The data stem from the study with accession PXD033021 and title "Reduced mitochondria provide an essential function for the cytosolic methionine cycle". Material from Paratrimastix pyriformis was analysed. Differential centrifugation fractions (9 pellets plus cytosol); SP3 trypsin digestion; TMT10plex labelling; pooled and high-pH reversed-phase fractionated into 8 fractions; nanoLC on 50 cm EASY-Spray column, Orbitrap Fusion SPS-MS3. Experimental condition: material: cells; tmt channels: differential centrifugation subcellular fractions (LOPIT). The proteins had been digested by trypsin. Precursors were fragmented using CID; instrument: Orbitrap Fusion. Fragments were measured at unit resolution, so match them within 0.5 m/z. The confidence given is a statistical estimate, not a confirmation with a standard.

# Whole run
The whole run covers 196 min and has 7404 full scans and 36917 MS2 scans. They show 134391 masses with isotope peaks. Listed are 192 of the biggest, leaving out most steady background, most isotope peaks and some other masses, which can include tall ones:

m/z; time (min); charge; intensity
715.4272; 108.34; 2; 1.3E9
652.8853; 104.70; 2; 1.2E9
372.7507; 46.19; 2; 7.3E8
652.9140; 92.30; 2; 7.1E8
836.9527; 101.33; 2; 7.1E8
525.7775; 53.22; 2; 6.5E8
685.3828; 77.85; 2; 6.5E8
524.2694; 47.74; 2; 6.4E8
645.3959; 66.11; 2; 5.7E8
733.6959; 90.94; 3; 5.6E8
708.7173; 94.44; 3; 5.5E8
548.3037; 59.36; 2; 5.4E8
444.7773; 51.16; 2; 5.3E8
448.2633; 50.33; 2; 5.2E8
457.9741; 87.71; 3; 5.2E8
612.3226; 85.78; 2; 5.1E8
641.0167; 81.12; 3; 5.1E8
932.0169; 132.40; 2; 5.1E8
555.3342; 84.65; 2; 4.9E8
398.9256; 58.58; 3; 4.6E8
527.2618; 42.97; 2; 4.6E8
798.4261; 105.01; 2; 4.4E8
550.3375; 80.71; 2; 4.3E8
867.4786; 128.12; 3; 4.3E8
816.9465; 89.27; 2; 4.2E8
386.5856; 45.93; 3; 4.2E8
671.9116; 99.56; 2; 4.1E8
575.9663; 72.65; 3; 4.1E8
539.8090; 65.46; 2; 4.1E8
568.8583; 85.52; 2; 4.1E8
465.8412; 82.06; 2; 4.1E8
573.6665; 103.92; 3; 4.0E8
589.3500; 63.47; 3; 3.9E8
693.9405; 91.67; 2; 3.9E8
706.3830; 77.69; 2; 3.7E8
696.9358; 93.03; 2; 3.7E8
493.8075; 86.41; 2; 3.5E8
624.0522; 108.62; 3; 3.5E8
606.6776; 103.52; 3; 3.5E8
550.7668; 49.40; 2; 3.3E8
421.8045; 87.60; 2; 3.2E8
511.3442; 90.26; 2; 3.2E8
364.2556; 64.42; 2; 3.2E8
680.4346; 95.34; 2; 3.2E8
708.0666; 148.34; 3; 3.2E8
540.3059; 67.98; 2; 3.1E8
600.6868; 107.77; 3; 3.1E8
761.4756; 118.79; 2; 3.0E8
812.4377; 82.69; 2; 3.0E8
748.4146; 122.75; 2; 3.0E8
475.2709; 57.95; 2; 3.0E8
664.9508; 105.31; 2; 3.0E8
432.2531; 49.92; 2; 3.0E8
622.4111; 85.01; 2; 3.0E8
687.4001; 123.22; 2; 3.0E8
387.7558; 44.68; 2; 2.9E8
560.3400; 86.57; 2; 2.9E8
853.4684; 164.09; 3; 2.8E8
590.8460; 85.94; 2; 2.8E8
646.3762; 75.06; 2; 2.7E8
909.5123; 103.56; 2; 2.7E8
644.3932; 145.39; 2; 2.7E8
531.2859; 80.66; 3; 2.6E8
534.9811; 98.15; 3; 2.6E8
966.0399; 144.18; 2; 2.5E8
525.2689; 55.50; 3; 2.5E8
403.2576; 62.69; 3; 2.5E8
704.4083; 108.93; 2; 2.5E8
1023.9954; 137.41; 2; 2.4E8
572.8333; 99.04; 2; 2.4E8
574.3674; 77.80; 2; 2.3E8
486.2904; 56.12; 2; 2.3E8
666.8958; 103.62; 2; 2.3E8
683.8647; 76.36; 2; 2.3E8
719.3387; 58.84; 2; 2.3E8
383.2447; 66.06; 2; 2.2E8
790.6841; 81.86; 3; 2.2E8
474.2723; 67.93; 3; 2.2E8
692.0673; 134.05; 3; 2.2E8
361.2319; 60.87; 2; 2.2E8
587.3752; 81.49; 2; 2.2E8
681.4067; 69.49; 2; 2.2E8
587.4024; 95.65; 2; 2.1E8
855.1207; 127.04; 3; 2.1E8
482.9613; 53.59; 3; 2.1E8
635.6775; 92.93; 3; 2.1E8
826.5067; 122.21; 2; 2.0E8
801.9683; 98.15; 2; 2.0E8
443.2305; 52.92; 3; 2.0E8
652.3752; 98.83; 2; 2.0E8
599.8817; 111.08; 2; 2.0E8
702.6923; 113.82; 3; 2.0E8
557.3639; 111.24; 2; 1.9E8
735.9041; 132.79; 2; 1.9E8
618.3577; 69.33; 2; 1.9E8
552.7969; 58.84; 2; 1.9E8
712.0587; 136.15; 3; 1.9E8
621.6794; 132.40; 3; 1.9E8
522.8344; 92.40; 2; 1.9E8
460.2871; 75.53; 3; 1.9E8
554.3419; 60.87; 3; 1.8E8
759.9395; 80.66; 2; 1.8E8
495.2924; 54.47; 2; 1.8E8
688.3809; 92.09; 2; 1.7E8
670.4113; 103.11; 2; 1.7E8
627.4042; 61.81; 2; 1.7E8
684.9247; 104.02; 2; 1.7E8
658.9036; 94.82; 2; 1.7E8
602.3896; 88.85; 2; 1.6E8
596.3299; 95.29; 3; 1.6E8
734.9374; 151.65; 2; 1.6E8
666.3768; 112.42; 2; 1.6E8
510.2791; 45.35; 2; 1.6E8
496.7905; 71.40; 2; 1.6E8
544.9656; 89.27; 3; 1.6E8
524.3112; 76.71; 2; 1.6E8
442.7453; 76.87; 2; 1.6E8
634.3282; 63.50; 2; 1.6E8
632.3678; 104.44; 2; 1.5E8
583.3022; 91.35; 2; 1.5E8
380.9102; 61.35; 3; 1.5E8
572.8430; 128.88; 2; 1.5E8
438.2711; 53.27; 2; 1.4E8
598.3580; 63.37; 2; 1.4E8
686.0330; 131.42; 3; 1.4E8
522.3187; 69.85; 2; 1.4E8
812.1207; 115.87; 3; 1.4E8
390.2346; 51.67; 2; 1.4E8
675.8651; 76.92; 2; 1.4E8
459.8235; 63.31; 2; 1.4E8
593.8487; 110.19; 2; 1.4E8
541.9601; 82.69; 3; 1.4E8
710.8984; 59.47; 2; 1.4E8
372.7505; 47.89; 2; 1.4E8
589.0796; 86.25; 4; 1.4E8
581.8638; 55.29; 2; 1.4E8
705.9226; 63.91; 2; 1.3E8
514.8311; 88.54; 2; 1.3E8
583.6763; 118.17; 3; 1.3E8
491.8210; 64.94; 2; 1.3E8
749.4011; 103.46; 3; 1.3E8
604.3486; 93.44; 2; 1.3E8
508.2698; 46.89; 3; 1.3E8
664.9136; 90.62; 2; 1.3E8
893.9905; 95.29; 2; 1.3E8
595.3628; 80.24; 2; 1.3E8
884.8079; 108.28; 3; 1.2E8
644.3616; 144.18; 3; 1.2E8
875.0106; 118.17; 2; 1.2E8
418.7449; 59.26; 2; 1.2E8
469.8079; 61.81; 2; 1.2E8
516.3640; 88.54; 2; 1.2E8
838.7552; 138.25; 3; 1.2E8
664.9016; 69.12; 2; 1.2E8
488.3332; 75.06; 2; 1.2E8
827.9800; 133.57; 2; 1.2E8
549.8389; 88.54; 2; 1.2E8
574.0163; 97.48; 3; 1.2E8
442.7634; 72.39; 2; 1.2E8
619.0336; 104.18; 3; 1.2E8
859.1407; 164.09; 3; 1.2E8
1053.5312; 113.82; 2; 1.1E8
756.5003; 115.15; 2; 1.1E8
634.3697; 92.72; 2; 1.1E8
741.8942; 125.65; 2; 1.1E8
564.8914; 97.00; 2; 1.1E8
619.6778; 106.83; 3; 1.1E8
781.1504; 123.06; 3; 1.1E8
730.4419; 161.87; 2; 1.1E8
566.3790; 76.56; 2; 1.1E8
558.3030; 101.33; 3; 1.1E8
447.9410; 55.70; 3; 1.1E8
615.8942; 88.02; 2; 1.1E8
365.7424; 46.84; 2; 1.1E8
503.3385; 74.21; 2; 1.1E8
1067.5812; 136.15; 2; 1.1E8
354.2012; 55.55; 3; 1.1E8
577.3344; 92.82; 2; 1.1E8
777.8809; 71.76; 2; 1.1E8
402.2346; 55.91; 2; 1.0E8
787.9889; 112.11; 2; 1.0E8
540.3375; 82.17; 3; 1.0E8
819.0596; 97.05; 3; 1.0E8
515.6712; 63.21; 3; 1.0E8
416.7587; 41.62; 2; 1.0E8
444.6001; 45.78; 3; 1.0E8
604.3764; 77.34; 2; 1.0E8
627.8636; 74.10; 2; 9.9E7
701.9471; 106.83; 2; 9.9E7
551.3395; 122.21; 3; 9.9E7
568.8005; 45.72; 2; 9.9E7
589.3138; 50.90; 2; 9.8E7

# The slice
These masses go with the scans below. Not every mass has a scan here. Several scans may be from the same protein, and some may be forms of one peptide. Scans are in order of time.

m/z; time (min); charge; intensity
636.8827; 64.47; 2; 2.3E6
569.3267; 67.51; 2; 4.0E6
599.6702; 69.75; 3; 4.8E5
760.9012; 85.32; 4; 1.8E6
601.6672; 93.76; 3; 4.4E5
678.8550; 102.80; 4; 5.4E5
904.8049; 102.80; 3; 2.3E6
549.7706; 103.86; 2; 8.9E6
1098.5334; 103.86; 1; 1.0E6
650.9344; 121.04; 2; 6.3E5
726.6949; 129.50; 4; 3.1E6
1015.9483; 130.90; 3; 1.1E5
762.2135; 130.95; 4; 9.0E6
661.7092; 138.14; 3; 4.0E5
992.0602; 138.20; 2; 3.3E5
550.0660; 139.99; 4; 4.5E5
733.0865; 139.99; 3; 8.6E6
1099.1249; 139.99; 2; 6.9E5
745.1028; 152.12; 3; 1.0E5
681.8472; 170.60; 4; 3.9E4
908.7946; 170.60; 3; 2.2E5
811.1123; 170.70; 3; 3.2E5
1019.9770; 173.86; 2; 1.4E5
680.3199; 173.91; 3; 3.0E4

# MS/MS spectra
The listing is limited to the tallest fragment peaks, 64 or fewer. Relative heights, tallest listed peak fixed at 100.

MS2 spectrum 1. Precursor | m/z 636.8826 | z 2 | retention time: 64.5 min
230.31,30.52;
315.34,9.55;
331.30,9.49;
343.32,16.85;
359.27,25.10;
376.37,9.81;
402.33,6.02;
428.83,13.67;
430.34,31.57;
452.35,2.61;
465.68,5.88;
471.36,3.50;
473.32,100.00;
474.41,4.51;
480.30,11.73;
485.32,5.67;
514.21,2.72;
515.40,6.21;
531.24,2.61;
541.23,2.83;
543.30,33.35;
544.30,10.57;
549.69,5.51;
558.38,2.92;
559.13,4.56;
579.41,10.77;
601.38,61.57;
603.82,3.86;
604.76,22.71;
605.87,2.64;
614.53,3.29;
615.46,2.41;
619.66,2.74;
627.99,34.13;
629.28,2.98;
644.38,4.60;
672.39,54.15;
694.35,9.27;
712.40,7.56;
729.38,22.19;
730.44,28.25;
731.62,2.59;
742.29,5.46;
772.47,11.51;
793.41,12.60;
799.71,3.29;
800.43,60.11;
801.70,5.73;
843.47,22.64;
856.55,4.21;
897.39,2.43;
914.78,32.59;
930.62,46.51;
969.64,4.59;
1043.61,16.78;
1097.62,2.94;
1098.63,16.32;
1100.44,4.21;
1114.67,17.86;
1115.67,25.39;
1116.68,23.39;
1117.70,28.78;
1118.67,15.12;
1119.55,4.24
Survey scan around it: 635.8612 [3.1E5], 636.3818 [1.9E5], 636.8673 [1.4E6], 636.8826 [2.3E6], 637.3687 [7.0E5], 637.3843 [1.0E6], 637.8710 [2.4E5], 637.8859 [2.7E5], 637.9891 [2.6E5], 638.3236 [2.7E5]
Labelled peaks:
  331.30 a1
  359.27 b1 or y1-NH3
  376.37 y1
  402.33 a2
  430.34 b2
  473.32 y2
  474.41 y2 iso1
  515.40 a3
  543.30 b3
  601.38 y4
  627.99 p-H2O²⁺
  644.38 a4
  672.39 b4
  729.38 b5
  730.44 y5
  731.62 y5 iso1
  772.47 a6
  800.43 b6
  843.47 y6
  897.39 b7
  914.78 y7
Proposed peptide: [TMT6plex]-EALEGAPK[TMT6plex]
Estimated confidence: secure

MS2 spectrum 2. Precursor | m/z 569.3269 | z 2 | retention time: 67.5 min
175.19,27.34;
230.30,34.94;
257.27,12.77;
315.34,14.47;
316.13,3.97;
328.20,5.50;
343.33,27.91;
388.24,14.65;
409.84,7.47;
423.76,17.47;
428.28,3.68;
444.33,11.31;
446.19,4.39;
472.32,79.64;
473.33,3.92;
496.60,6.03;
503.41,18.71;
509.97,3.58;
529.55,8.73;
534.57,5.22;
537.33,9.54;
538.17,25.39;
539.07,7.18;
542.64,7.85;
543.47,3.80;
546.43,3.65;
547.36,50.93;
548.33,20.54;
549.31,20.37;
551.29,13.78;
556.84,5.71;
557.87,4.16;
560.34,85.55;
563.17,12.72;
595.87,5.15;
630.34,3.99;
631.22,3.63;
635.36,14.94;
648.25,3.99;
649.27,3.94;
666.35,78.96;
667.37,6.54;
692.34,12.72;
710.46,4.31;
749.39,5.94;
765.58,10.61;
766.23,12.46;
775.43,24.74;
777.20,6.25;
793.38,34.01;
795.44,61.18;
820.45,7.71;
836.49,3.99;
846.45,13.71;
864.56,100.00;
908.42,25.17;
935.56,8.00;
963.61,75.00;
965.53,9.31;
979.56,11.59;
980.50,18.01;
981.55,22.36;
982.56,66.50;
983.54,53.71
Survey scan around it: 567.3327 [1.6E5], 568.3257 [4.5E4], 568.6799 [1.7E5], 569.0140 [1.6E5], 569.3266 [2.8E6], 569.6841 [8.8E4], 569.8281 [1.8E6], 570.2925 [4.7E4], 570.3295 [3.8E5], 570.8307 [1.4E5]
Labelled peaks:
  175.19 y1
  257.27 y2-NH3
  315.34 a1
  328.20 y3-NH3
  343.33 b1
  428.28 y4-H2O
  444.33 a2
  472.32 b2
  473.33 b2 iso1
  503.41 y5
  560.34 p-H2O²⁺
  635.36 b3
  666.35 y6
  667.37 y6 iso1
  692.34 b4
  775.43 b5-H2O
  793.38 b5
  795.44 y7
  836.49 a6
  846.45 b6-H2O
  864.56 b6
  935.56 a7
  963.61 b7
Proposed peptide: [TMT6plex]-LEYGTAVR
Estimated confidence: secure

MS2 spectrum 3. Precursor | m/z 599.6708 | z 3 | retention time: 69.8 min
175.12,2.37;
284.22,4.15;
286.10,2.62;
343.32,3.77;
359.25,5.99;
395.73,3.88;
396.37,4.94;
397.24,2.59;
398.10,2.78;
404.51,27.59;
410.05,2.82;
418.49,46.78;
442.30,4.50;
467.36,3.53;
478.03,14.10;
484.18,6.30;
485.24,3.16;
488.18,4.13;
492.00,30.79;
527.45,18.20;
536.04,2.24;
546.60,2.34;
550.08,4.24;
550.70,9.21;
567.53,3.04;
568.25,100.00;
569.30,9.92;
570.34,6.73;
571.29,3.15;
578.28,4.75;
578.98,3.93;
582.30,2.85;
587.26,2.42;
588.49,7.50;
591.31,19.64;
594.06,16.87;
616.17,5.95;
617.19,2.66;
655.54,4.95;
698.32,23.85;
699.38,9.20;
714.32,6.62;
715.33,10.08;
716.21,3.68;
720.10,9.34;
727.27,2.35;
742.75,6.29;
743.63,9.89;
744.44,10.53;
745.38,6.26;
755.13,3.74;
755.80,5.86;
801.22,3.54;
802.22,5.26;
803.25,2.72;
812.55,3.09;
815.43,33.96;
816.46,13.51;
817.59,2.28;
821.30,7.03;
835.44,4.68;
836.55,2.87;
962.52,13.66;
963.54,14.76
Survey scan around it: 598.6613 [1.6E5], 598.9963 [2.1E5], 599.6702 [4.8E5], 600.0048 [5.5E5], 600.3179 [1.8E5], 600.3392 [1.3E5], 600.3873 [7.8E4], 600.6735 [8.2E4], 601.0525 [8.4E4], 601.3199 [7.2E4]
Labelled peaks:
  175.12 y1
  343.32 b1
  359.25 y3
  418.49 b5²⁺
  442.30 b2
  488.18 y4
  492.00 b6²⁺
  527.45 b7²⁺
  550.70 y9²⁺
  591.31 b8²⁺
  594.06 p-H2O³⁺
  655.54 b9²⁺
  698.32 b4
  699.38 b4 iso1
  720.10 b10²⁺
  744.44 y6
  745.38 y6 iso1
  815.43 y7
  816.46 y7 iso1
  835.44 b5
  836.55 b5 iso1
  962.52 y8
Proposed peptide: [TMT6plex]-LVQQHFAQQEALR
Estimated confidence: secure

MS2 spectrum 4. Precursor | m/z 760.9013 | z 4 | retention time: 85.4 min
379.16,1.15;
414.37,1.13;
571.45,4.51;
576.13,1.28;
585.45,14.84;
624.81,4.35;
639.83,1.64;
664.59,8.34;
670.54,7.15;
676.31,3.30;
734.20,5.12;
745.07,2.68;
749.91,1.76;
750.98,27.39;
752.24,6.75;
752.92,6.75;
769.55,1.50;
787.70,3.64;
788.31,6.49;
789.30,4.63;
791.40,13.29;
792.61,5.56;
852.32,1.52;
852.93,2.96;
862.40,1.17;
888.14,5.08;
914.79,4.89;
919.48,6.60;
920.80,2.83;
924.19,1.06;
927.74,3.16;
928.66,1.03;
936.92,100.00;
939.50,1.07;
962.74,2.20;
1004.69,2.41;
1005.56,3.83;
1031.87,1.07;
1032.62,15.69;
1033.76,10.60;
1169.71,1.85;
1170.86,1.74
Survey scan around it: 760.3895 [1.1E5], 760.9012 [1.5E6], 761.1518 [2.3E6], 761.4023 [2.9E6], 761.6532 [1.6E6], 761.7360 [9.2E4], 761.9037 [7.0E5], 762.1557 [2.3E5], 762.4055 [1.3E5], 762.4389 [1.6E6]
Labelled peaks:
  585.45 b9²⁺
  664.59 y19-H2O³⁺
  670.54 y19³⁺
  676.31 b4
  750.98 y22³⁺
  791.40 b5
  888.14 y17²⁺
  919.48 b7
  936.92 y18²⁺
  1032.62 b8
  1033.76 b8 iso1
Proposed peptide: [TMT6plex]-AIFDDAGLHPAEAPQPTPQRPTGATPR
Estimated confidence: secure

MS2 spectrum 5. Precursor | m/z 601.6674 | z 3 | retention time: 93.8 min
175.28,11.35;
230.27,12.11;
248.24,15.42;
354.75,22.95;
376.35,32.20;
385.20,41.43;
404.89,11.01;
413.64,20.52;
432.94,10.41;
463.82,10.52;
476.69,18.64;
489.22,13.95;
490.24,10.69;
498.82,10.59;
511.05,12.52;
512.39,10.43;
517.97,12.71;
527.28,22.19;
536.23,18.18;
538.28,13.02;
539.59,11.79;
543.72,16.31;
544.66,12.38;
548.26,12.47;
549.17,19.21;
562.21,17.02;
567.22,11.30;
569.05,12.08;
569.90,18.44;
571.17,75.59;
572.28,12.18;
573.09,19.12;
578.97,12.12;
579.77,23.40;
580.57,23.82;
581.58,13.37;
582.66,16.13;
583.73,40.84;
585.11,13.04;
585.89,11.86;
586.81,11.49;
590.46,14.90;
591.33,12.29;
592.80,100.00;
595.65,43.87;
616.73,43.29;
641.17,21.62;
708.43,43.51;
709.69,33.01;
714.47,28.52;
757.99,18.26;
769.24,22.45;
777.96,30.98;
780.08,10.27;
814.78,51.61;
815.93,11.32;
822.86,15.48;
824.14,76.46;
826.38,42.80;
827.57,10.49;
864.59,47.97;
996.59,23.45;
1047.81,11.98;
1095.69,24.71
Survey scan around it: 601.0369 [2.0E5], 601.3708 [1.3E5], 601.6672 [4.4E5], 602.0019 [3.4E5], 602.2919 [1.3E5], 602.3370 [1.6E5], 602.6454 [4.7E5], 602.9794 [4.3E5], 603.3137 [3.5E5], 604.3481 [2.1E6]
Labelled peaks:
  175.28 y1
  354.75 y5²⁺
  385.20 y3
  432.94 y7²⁺
  489.22 y8²⁺
  498.82 b8²⁺
  512.39 b3
  517.97 y9²⁺
  548.26 b9²⁺
  571.17 y4
  572.28 y4 iso1
  595.65 p-H2O³⁺
  616.73 b10²⁺
  641.17 b4
  708.43 y5
  709.69 b11²⁺
  769.24 b5
  814.78 b13²⁺
  826.38 b6
  827.57 b6 iso1
  864.59 y7
  996.59 b8
  1095.69 b9
Proposed peptide: [TMT6plex]-PNAEQGLGVHWPIR
Estimated confidence: secure

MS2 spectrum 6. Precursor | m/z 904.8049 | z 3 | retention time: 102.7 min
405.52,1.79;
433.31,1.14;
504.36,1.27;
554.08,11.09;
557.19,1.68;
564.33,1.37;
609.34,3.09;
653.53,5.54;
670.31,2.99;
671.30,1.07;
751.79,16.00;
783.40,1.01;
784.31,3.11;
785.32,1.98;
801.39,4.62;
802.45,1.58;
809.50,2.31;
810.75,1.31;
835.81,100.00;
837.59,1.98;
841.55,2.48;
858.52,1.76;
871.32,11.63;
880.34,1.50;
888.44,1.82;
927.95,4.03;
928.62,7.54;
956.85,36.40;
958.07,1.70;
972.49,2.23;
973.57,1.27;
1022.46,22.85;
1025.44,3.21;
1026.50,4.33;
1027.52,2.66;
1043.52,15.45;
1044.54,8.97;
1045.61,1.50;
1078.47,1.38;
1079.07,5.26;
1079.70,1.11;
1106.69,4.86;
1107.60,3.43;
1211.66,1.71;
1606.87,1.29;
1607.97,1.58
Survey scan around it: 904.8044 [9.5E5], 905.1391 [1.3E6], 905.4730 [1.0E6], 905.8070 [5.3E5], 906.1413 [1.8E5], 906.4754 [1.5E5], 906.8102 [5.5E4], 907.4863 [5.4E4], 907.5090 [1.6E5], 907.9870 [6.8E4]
Labelled peaks:
  433.31 y2
  504.36 y3
  554.08 y9²⁺
  653.53 y11²⁺
  670.31 b6
  671.30 b6 iso1
  751.79 y13²⁺
  784.31 b7-NH3
  785.32 b7-NH3 iso1
  801.39 b7
  802.45 b7 iso1
  809.50 y6
  835.81 y15²⁺
  841.55 b8-NH3
  871.32 y16²⁺
  927.95 y18²⁺
  956.85 y19²⁺
  972.49 b10
  973.57 b10 iso1
  1022.46 y20²⁺
  1025.44 b11-H2O
  1026.50 b11-NH3
  1043.52 b11
  1044.54 b11 iso1
  1079.07 y21²⁺
  1106.69 y9
  1107.60 y9 iso1
  1211.66 b13
  1606.87 b17
  1607.97 b17 iso1
Proposed peptide: NVDDLLMGGGAPAPVAQPEAPAHAGK[TMT6plex]
Estimated confidence: secure

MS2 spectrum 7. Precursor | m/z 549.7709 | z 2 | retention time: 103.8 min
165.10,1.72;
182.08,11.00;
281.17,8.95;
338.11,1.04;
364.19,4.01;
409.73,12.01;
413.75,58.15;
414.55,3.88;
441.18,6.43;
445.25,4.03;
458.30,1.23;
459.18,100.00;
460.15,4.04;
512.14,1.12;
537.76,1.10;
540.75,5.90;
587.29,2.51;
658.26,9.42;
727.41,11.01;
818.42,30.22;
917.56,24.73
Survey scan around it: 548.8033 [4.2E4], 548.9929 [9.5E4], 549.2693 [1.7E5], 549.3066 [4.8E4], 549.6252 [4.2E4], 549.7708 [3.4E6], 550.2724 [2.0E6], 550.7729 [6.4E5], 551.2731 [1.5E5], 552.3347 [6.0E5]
Labelled peaks:
  182.08 y1
  281.17 y2
  441.18 y3
  540.75 p-H2O²⁺
  587.29 b3
  658.26 b4
  818.42 b5
  917.56 b6
Proposed peptide: [TMT6plex]-DELAC[Carbamidomethyl]VY
Estimated confidence: secure

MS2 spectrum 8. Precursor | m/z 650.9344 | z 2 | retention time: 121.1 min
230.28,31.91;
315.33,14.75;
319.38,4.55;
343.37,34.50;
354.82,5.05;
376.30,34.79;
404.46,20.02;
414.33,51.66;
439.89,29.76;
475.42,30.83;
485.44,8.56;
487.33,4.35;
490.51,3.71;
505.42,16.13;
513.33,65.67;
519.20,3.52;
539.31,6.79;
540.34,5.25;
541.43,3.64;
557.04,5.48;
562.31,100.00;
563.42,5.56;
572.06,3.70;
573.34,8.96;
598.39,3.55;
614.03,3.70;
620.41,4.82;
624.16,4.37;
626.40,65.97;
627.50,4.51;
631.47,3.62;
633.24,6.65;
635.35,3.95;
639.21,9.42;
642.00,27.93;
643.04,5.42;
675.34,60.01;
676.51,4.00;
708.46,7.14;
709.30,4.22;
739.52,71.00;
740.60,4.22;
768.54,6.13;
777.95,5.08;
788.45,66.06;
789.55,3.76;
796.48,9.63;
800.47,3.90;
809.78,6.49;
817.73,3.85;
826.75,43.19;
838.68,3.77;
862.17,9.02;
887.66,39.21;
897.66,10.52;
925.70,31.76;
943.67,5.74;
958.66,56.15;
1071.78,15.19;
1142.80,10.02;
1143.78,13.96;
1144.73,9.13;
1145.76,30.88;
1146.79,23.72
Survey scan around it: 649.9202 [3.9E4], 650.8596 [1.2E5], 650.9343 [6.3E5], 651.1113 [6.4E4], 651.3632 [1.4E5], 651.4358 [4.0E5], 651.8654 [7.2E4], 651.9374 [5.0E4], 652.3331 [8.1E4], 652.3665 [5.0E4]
Labelled peaks:
  315.33 a1
  343.37 b1
  376.30 y1
  414.33 b2
  485.44 a3
  487.33 y2-H2O
  505.42 y2
  513.33 b3
  562.31 y3
  563.42 y3 iso1
  626.40 b4
  627.50 b4 iso1
  642.00 p-H2O²⁺
  675.34 y4
  676.51 y4 iso1
  739.52 b5
  740.60 b5 iso1
  768.54 a6
  788.45 y5
  789.55 y5 iso1
  796.48 b6
  887.66 y6
  897.66 a7
  925.70 b7
  958.66 y7
Proposed peptide: [TMT6plex]-LAVLLGEK[TMT6plex]
Estimated confidence: secure

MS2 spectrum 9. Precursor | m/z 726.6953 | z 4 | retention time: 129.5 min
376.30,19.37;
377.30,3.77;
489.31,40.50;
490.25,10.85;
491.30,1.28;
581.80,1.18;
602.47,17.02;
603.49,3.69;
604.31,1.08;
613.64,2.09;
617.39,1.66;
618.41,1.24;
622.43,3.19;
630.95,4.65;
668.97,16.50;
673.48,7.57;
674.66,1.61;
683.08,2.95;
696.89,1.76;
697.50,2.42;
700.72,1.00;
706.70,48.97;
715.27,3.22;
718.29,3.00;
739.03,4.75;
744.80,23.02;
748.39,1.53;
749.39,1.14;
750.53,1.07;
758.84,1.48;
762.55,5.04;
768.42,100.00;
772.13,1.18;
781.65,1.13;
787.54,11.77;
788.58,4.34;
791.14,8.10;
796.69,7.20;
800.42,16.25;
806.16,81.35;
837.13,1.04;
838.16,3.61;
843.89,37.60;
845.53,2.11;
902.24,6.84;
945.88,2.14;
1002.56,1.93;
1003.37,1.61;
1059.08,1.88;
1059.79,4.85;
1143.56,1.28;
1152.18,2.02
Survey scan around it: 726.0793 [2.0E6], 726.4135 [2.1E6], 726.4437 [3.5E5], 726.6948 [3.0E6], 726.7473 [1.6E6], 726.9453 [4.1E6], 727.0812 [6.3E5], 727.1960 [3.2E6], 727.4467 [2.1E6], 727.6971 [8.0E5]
Labelled peaks:
  376.30 y1
  377.30 y1 iso1
  489.31 y2
  490.25 y2 iso1
  602.47 y3
  603.49 y3 iso1
  668.97 b14³⁺
  673.48 y4
  674.66 y4 iso1
  683.08 b8²⁺
  706.70 b15³⁺ or b4
  744.80 b16³⁺
  768.42 b17³⁺
  787.54 y5
  788.58 y5 iso1
  806.16 y13²⁺
  843.89 b19³⁺
  945.88 b13²⁺
Proposed peptide: [TMT6plex]-LILHDDK[TMT6plex]APISVENINAILK[TMT6plex]
Estimated confidence: secure

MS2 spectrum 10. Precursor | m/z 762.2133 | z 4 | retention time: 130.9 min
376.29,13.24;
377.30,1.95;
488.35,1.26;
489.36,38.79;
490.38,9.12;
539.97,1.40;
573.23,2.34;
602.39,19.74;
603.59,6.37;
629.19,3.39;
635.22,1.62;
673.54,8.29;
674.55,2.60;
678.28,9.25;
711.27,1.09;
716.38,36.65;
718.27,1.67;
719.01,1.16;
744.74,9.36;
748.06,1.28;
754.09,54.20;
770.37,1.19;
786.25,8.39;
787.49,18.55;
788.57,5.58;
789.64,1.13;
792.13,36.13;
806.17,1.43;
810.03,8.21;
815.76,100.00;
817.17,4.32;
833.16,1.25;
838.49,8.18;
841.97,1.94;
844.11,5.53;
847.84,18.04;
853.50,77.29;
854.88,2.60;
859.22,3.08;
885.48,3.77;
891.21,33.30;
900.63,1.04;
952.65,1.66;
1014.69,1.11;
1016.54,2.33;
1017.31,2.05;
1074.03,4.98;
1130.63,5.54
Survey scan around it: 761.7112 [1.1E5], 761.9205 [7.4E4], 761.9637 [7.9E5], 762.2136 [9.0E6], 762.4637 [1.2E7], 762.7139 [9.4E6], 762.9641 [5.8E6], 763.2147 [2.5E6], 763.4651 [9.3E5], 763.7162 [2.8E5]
Against scan 9, this peptide measures about 142.07 Da heavier. Shared peaks include scan 9's y1, y2, y3, y4 and y5. Shifted by that mass, divided by the ion's charge: that scan's b13²⁺ to 1016.54 (b15²⁺ here), b14³⁺ to 716.38 (b16³⁺ here), b16³⁺ to 792.13 (b18³⁺ here), b17³⁺ to 815.76 (b19³⁺ here), b19³⁺ to 891.21 (b21³⁺ here).
Labelled peaks:
  376.29 y1
  377.30 y1 iso1
  489.36 y2
  490.38 y2 iso1
  602.39 y3
  603.59 y3 iso1
  673.54 y4
  674.55 y4 iso1
  678.28 b15³⁺
  716.38 b16³⁺
  754.09 b10²⁺ or b17³⁺
  787.49 y5
  788.57 y5 iso1
  792.13 b18³⁺
  815.76 b19³⁺
  853.50 b20³⁺
  859.22 b12²⁺
  891.21 b21³⁺
  1016.54 b15²⁺
  1130.63 b17²⁺
Proposed peptide: [TMT6plex]-AALILHDDK[TMT6plex]APISVENINAILK[TMT6plex]
Estimated confidence: secure

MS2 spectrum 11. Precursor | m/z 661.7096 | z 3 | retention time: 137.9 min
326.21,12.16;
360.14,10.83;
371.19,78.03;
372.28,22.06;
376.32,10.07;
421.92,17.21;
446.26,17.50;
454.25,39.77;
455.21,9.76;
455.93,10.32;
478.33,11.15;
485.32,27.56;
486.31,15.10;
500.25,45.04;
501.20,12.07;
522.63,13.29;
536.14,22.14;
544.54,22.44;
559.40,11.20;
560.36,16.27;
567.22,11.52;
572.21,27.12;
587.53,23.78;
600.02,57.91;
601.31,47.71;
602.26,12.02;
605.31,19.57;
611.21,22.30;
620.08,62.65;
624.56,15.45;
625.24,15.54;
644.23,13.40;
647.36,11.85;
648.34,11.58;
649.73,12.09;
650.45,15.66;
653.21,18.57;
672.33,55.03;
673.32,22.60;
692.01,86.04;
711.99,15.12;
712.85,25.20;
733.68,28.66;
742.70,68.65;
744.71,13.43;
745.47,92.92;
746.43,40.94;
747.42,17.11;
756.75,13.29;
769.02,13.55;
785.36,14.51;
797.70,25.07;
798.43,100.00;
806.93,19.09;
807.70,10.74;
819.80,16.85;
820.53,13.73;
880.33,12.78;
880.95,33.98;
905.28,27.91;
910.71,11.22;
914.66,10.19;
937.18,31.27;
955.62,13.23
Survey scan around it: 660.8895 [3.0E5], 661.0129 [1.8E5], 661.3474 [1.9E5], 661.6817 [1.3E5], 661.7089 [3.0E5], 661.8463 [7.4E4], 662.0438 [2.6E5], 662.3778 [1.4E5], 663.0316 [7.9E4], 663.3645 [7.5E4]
Labelled peaks:
  371.19 y3
  485.32 b3
  500.25 y4
  501.20 y4 iso1
  600.02 b9²⁺
  601.31 y5
  602.26 y5 iso1
  620.08 y11²⁺
  672.33 y6
  673.32 y6 iso1
  692.01 b11²⁺
  742.70 b12²⁺
  745.47 b5
  746.43 b5 iso1
  785.36 y7
  806.93 b13²⁺ or y14²⁺
  905.28 b15²⁺
  955.62 b7
Proposed peptide: [TMT6plex]-AALPYPLDQLATEPVR
Estimated confidence: secure

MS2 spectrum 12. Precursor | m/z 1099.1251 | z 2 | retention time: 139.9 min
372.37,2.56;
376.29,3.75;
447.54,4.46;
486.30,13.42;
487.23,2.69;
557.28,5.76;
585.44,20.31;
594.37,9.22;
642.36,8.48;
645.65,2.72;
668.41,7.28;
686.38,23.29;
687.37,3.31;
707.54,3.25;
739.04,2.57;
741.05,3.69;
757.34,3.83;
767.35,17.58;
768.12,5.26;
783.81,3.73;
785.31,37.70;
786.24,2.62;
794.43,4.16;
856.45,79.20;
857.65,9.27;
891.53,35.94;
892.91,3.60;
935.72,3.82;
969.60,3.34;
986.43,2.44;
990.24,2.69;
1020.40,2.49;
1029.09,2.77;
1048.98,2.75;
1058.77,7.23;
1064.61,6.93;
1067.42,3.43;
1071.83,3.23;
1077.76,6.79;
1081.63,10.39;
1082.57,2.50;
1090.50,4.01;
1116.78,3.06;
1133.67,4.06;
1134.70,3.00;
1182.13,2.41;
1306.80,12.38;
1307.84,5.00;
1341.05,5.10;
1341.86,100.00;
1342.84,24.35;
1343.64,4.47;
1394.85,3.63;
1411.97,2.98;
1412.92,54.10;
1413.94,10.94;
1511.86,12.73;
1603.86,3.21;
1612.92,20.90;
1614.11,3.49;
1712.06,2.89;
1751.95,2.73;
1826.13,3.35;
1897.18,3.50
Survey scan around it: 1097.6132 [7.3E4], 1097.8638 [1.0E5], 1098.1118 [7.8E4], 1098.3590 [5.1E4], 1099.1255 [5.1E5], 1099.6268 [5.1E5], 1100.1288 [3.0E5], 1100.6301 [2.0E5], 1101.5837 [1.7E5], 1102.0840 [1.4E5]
Labelled peaks:
  372.37 b2
  376.29 y1
  486.30 b3
  487.23 b3 iso1
  557.28 a4
  585.44 b4
  594.37 y3
  668.41 b5-H2O
  686.38 b5
  687.37 b5 iso1
  707.54 y4
  767.35 b6-H2O
  785.31 b6
  786.24 b6 iso1
  794.43 y5
  856.45 b7
  891.53 y6
  1064.61 y7-NH3
  1081.63 y7
  1082.57 y7 iso1
  1116.78 b9
  1306.80 b10
  1307.84 b10 iso1
  1341.86 y9
  1342.84 y9 iso1
  1394.85 y10-H2O
  1412.92 y10
  1413.94 y10 iso1
  1511.86 y11
  1603.86 b13
  1612.92 y12
  1614.11 y12 iso1
  1712.06 y13
  1826.13 y14
  1897.18 y15
Proposed peptide: [TMT6plex]-AANVTVAPYW[Trp->Kynurenin]PSLFAK[TMT6plex]
Estimated confidence: probable

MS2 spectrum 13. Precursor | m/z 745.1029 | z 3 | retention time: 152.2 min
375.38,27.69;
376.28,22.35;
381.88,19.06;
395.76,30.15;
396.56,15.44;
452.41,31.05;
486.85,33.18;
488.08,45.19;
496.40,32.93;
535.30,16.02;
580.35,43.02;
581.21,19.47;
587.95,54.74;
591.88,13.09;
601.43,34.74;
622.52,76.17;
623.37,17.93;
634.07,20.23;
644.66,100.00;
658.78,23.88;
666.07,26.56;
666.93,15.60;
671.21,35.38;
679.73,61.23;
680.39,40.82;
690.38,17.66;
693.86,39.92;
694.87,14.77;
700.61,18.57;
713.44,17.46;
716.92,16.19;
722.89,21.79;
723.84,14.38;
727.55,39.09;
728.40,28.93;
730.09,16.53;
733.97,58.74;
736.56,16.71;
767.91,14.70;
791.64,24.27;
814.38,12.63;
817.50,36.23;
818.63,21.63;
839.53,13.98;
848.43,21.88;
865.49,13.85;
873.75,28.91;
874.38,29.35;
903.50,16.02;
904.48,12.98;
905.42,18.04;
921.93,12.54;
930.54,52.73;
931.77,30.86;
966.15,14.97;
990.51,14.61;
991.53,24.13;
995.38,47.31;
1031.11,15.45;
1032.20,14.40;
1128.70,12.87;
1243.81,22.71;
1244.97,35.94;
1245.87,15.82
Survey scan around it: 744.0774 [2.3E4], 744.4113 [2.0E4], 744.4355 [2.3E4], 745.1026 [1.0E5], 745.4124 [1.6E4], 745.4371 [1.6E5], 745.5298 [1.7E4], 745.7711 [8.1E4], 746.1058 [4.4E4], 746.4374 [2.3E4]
Labelled peaks:
  375.38 y3
  395.76 b6²⁺
  452.41 b7²⁺
  488.08 y4
  580.35 b4
  581.21 b4 iso1
  591.88 b10-H2O²⁺
  601.43 y5
  622.52 y11²⁺
  658.78 b11²⁺
  666.07 y12²⁺
  693.86 b12²⁺
  700.61 y6
  722.89 y13²⁺
  767.91 b13²⁺
  873.75 b15²⁺
  903.50 b7
  930.54 b16²⁺
  990.51 b8
  1243.81 y11
Proposed peptide: [TMT6plex]-HAAAPILSPIDAFVLLEAR
Estimated confidence: probable

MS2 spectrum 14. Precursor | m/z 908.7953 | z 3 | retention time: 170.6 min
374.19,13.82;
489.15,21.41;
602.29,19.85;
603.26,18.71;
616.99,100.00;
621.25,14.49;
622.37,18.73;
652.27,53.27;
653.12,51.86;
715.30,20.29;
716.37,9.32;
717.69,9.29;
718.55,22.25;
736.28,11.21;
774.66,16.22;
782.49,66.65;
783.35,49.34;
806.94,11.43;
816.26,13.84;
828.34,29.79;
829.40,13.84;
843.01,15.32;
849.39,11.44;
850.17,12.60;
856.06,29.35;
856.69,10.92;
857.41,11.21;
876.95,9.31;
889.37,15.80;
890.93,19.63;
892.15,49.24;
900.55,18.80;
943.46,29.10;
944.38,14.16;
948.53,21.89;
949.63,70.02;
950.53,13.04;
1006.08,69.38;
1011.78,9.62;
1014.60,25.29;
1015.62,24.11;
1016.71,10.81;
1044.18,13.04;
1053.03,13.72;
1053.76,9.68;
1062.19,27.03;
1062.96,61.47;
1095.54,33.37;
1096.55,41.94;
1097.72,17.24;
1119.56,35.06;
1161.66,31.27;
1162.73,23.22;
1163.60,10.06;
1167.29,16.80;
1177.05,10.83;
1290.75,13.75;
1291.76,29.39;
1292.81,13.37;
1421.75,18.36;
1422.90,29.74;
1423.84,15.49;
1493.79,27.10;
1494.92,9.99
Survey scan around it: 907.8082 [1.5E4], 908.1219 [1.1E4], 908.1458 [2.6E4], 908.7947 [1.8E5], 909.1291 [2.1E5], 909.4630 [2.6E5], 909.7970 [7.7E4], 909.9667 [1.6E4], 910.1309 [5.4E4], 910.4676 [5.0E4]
Labelled peaks:
  374.19 y3
  489.15 y4
  602.29 y5
  616.99 b8²⁺
  621.25 b3
  652.27 b9²⁺
  715.30 y6
  716.37 y6 iso1
  782.49 b11²⁺
  849.39 b5
  856.06 b12²⁺
  943.46 y8
  944.38 y8 iso1
  948.53 b6
  1014.60 y9
  1062.19 b16²⁺
  1095.54 b7
  1161.66 y10
  1162.73 y10 iso1
  1290.75 y11
  1421.75 y12
Proposed peptide: [TMT6plex]-YLDNNVFHAMEFADLLIDQAR
Estimated confidence: secure

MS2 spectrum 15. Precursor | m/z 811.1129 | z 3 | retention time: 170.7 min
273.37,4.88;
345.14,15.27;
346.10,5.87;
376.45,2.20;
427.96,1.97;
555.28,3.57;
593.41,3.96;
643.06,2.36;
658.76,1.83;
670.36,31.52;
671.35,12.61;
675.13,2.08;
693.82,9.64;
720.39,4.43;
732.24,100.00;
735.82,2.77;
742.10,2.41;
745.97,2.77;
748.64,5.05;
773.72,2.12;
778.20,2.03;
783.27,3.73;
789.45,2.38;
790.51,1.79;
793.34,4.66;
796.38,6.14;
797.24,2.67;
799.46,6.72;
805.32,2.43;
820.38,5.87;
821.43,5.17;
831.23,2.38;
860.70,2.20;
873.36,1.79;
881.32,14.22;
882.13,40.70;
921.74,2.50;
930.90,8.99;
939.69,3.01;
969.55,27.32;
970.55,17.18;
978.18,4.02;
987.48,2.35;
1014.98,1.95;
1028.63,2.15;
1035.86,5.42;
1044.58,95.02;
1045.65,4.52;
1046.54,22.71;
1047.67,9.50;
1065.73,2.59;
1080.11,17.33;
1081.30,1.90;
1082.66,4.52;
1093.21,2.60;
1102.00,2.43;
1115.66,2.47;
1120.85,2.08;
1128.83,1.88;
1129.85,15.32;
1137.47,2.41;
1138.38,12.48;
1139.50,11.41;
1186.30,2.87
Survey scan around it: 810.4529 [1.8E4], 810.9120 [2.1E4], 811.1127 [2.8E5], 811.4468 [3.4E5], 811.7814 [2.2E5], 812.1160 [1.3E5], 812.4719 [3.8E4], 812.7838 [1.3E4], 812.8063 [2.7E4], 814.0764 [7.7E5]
Labelled peaks:
  345.14 y3 or b1
  670.36 b4
  671.35 b4 iso1
  693.82 b10²⁺
  732.24 y12²⁺
  742.10 b11²⁺
  789.45 y13²⁺
  820.38 y7
  881.32 y15²⁺
  930.90 b14²⁺
  969.55 b7
  970.55 b7 iso1
  1046.54 y9
  1047.67 y9 iso1
  1082.66 b8
Proposed peptide: [TMT6plex]-DPIDLADLFRPETFLNAVR
Estimated confidence: secure

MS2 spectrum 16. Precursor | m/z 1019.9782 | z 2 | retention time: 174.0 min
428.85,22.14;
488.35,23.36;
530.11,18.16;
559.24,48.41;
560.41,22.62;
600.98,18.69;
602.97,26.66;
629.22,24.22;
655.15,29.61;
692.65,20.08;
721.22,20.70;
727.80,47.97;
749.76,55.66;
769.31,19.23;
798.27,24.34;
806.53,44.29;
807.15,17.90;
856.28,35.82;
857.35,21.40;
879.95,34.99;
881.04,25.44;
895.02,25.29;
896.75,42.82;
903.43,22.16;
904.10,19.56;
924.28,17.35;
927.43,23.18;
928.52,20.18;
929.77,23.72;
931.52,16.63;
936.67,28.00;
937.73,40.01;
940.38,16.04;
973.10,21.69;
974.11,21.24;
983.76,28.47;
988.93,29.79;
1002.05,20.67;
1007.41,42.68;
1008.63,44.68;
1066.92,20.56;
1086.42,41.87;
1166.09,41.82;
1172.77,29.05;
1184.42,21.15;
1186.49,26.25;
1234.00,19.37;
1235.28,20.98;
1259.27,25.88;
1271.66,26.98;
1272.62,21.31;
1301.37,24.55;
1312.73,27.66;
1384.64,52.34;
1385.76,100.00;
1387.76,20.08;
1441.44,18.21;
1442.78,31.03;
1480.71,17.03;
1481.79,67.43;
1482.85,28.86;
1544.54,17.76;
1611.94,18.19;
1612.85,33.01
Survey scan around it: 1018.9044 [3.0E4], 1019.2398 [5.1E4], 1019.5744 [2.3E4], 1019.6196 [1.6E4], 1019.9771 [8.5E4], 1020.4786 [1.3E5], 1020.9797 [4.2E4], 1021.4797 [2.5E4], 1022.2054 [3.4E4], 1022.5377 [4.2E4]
Labelled peaks:
  488.35 b2
  559.24 b3
  560.41 b3 iso1
  655.15 y6
  856.28 b6
  857.35 b6 iso1
  896.75 y9
  1086.42 b8
  1271.66 b11
  1272.62 b11 iso1
  1312.73 y13
  1384.64 b12
  1480.71 y15
  1611.94 b15
Proposed peptide: [TMT6plex]-EEAPAEDDGGALGGLFDF
Estimated confidence: secure

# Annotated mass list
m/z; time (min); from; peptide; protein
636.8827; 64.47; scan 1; [TMT6plex]-EALEGAPK[TMT6plex]; Uncharacterized protein (A0ABQ8U8V7)
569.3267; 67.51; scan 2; [TMT6plex]-LEYGTAVR; Exosome complex exonuclease RRP4 (A0ABQ8UGW2)
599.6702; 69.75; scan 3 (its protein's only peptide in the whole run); [TMT6plex]-LVQQHFAQQEALR; Biogenesis of lysosome-related organelles complex 1 subunit 1 (A0ABQ8UHB4) (rests on one peptide)
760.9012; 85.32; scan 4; [TMT6plex]-AIFDDAGLHPAEAPQPTPQRPTGATPR; Exosome complex exonuclease RRP4 (A0ABQ8UGW2)
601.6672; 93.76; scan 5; [TMT6plex]-PNAEQGLGVHWPIR; HIT family protein 1 (A0ABQ8UCT7)
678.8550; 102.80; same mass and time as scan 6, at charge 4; NVDDLLMGGGAPAPVAQPEAPAHAGK[TMT6plex]; 60S acidic ribosomal protein P1 (A0ABQ8U5K9)
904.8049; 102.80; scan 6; NVDDLLMGGGAPAPVAQPEAPAHAGK[TMT6plex]; 60S acidic ribosomal protein P1 (A0ABQ8U5K9)
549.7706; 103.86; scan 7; [TMT6plex]-DELAC[Carbamidomethyl]VY; 60S acidic ribosomal protein P1 (A0ABQ8U5K9)
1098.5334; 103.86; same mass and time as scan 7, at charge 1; [TMT6plex]-DELAC[Carbamidomethyl]VY; 60S acidic ribosomal protein P1 (A0ABQ8U5K9)
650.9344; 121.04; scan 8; [TMT6plex]-LAVLLGEK[TMT6plex]; Cytoplasmic dynein 2 heavy chain 1 (A0ABQ8UF30)
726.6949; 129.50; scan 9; [TMT6plex]-LILHDDK[TMT6plex]APISVENINAILK[TMT6plex]; 60S acidic ribosomal protein P1 (A0ABQ8U5K9)
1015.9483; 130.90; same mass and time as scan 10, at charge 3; [TMT6plex]-AALILHDDK[TMT6plex]APISVENINAILK[TMT6plex]; 60S acidic ribosomal protein P1 (A0ABQ8U5K9)
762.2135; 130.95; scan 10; [TMT6plex]-AALILHDDK[TMT6plex]APISVENINAILK[TMT6plex]; 60S acidic ribosomal protein P1 (A0ABQ8U5K9)
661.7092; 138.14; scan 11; [TMT6plex]-AALPYPLDQLATEPVR; Exosome complex exonuclease RRP4 (A0ABQ8UGW2)
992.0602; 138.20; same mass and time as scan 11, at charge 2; [TMT6plex]-AALPYPLDQLATEPVR; Exosome complex exonuclease RRP4 (A0ABQ8UGW2)
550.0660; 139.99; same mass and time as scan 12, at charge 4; [TMT6plex]-AANVTVAPYW[Trp->Kynurenin]PSLFAK[TMT6plex]; 60S acidic ribosomal protein P1 (A0ABQ8U5K9)
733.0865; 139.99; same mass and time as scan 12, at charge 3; [TMT6plex]-AANVTVAPYW[Trp->Kynurenin]PSLFAK[TMT6plex]; 60S acidic ribosomal protein P1 (A0ABQ8U5K9)
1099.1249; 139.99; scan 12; [TMT6plex]-AANVTVAPYW[Trp->Kynurenin]PSLFAK[TMT6plex]; 60S acidic ribosomal protein P1 (A0ABQ8U5K9)
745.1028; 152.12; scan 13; [TMT6plex]-HAAAPILSPIDAFVLLEAR; Cytoplasmic dynein 2 heavy chain 1 (A0ABQ8UF30)
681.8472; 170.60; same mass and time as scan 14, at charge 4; [TMT6plex]-YLDNNVFHAMEFADLLIDQAR; Uncharacterized protein (A0ABQ8U8V7)
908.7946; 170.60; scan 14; [TMT6plex]-YLDNNVFHAMEFADLLIDQAR; Uncharacterized protein (A0ABQ8U8V7)
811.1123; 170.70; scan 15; [TMT6plex]-DPIDLADLFRPETFLNAVR; Cytoplasmic dynein 2 heavy chain 1 (A0ABQ8UF30)
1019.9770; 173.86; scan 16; [TMT6plex]-EEAPAEDDGGALGGLFDF; 60S acidic ribosomal protein P1 (A0ABQ8U5K9)
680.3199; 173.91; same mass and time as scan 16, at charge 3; [TMT6plex]-EEAPAEDDGGALGGLFDF; 60S acidic ribosomal protein P1 (A0ABQ8U5K9)

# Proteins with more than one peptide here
- Scans 1 and 14: 2 peptides of Uncharacterized protein (PAPYR_9221, A0ABQ8U8V7). These scans cover residues 24-44 and 105-112 of its 497 residues.
- Scans 2, 4 and 11: 3 peptides of Exosome complex exonuclease RRP4 (PAPYR_5667, A0ABQ8UGW2). These scans cover residues 145-152, 232-247 and 249-275 of its 295 residues.
- Scans 6, 7, 9, 10, 12 and 16: 6 peptides of 60S acidic ribosomal protein P1 (PAPYR_11748, A0ABQ8U5K9). These scans cover residues 5-49, 55-80 and 97-114 of its 114 residues.
- Scans 8, 13 and 15: 3 peptides of Cytoplasmic dynein 2 heavy chain 1 (PAPYR_7166, A0ABQ8UF30). These scans cover residues 150-157, 1157-1175 and 1259-1277 of its 1428 residues.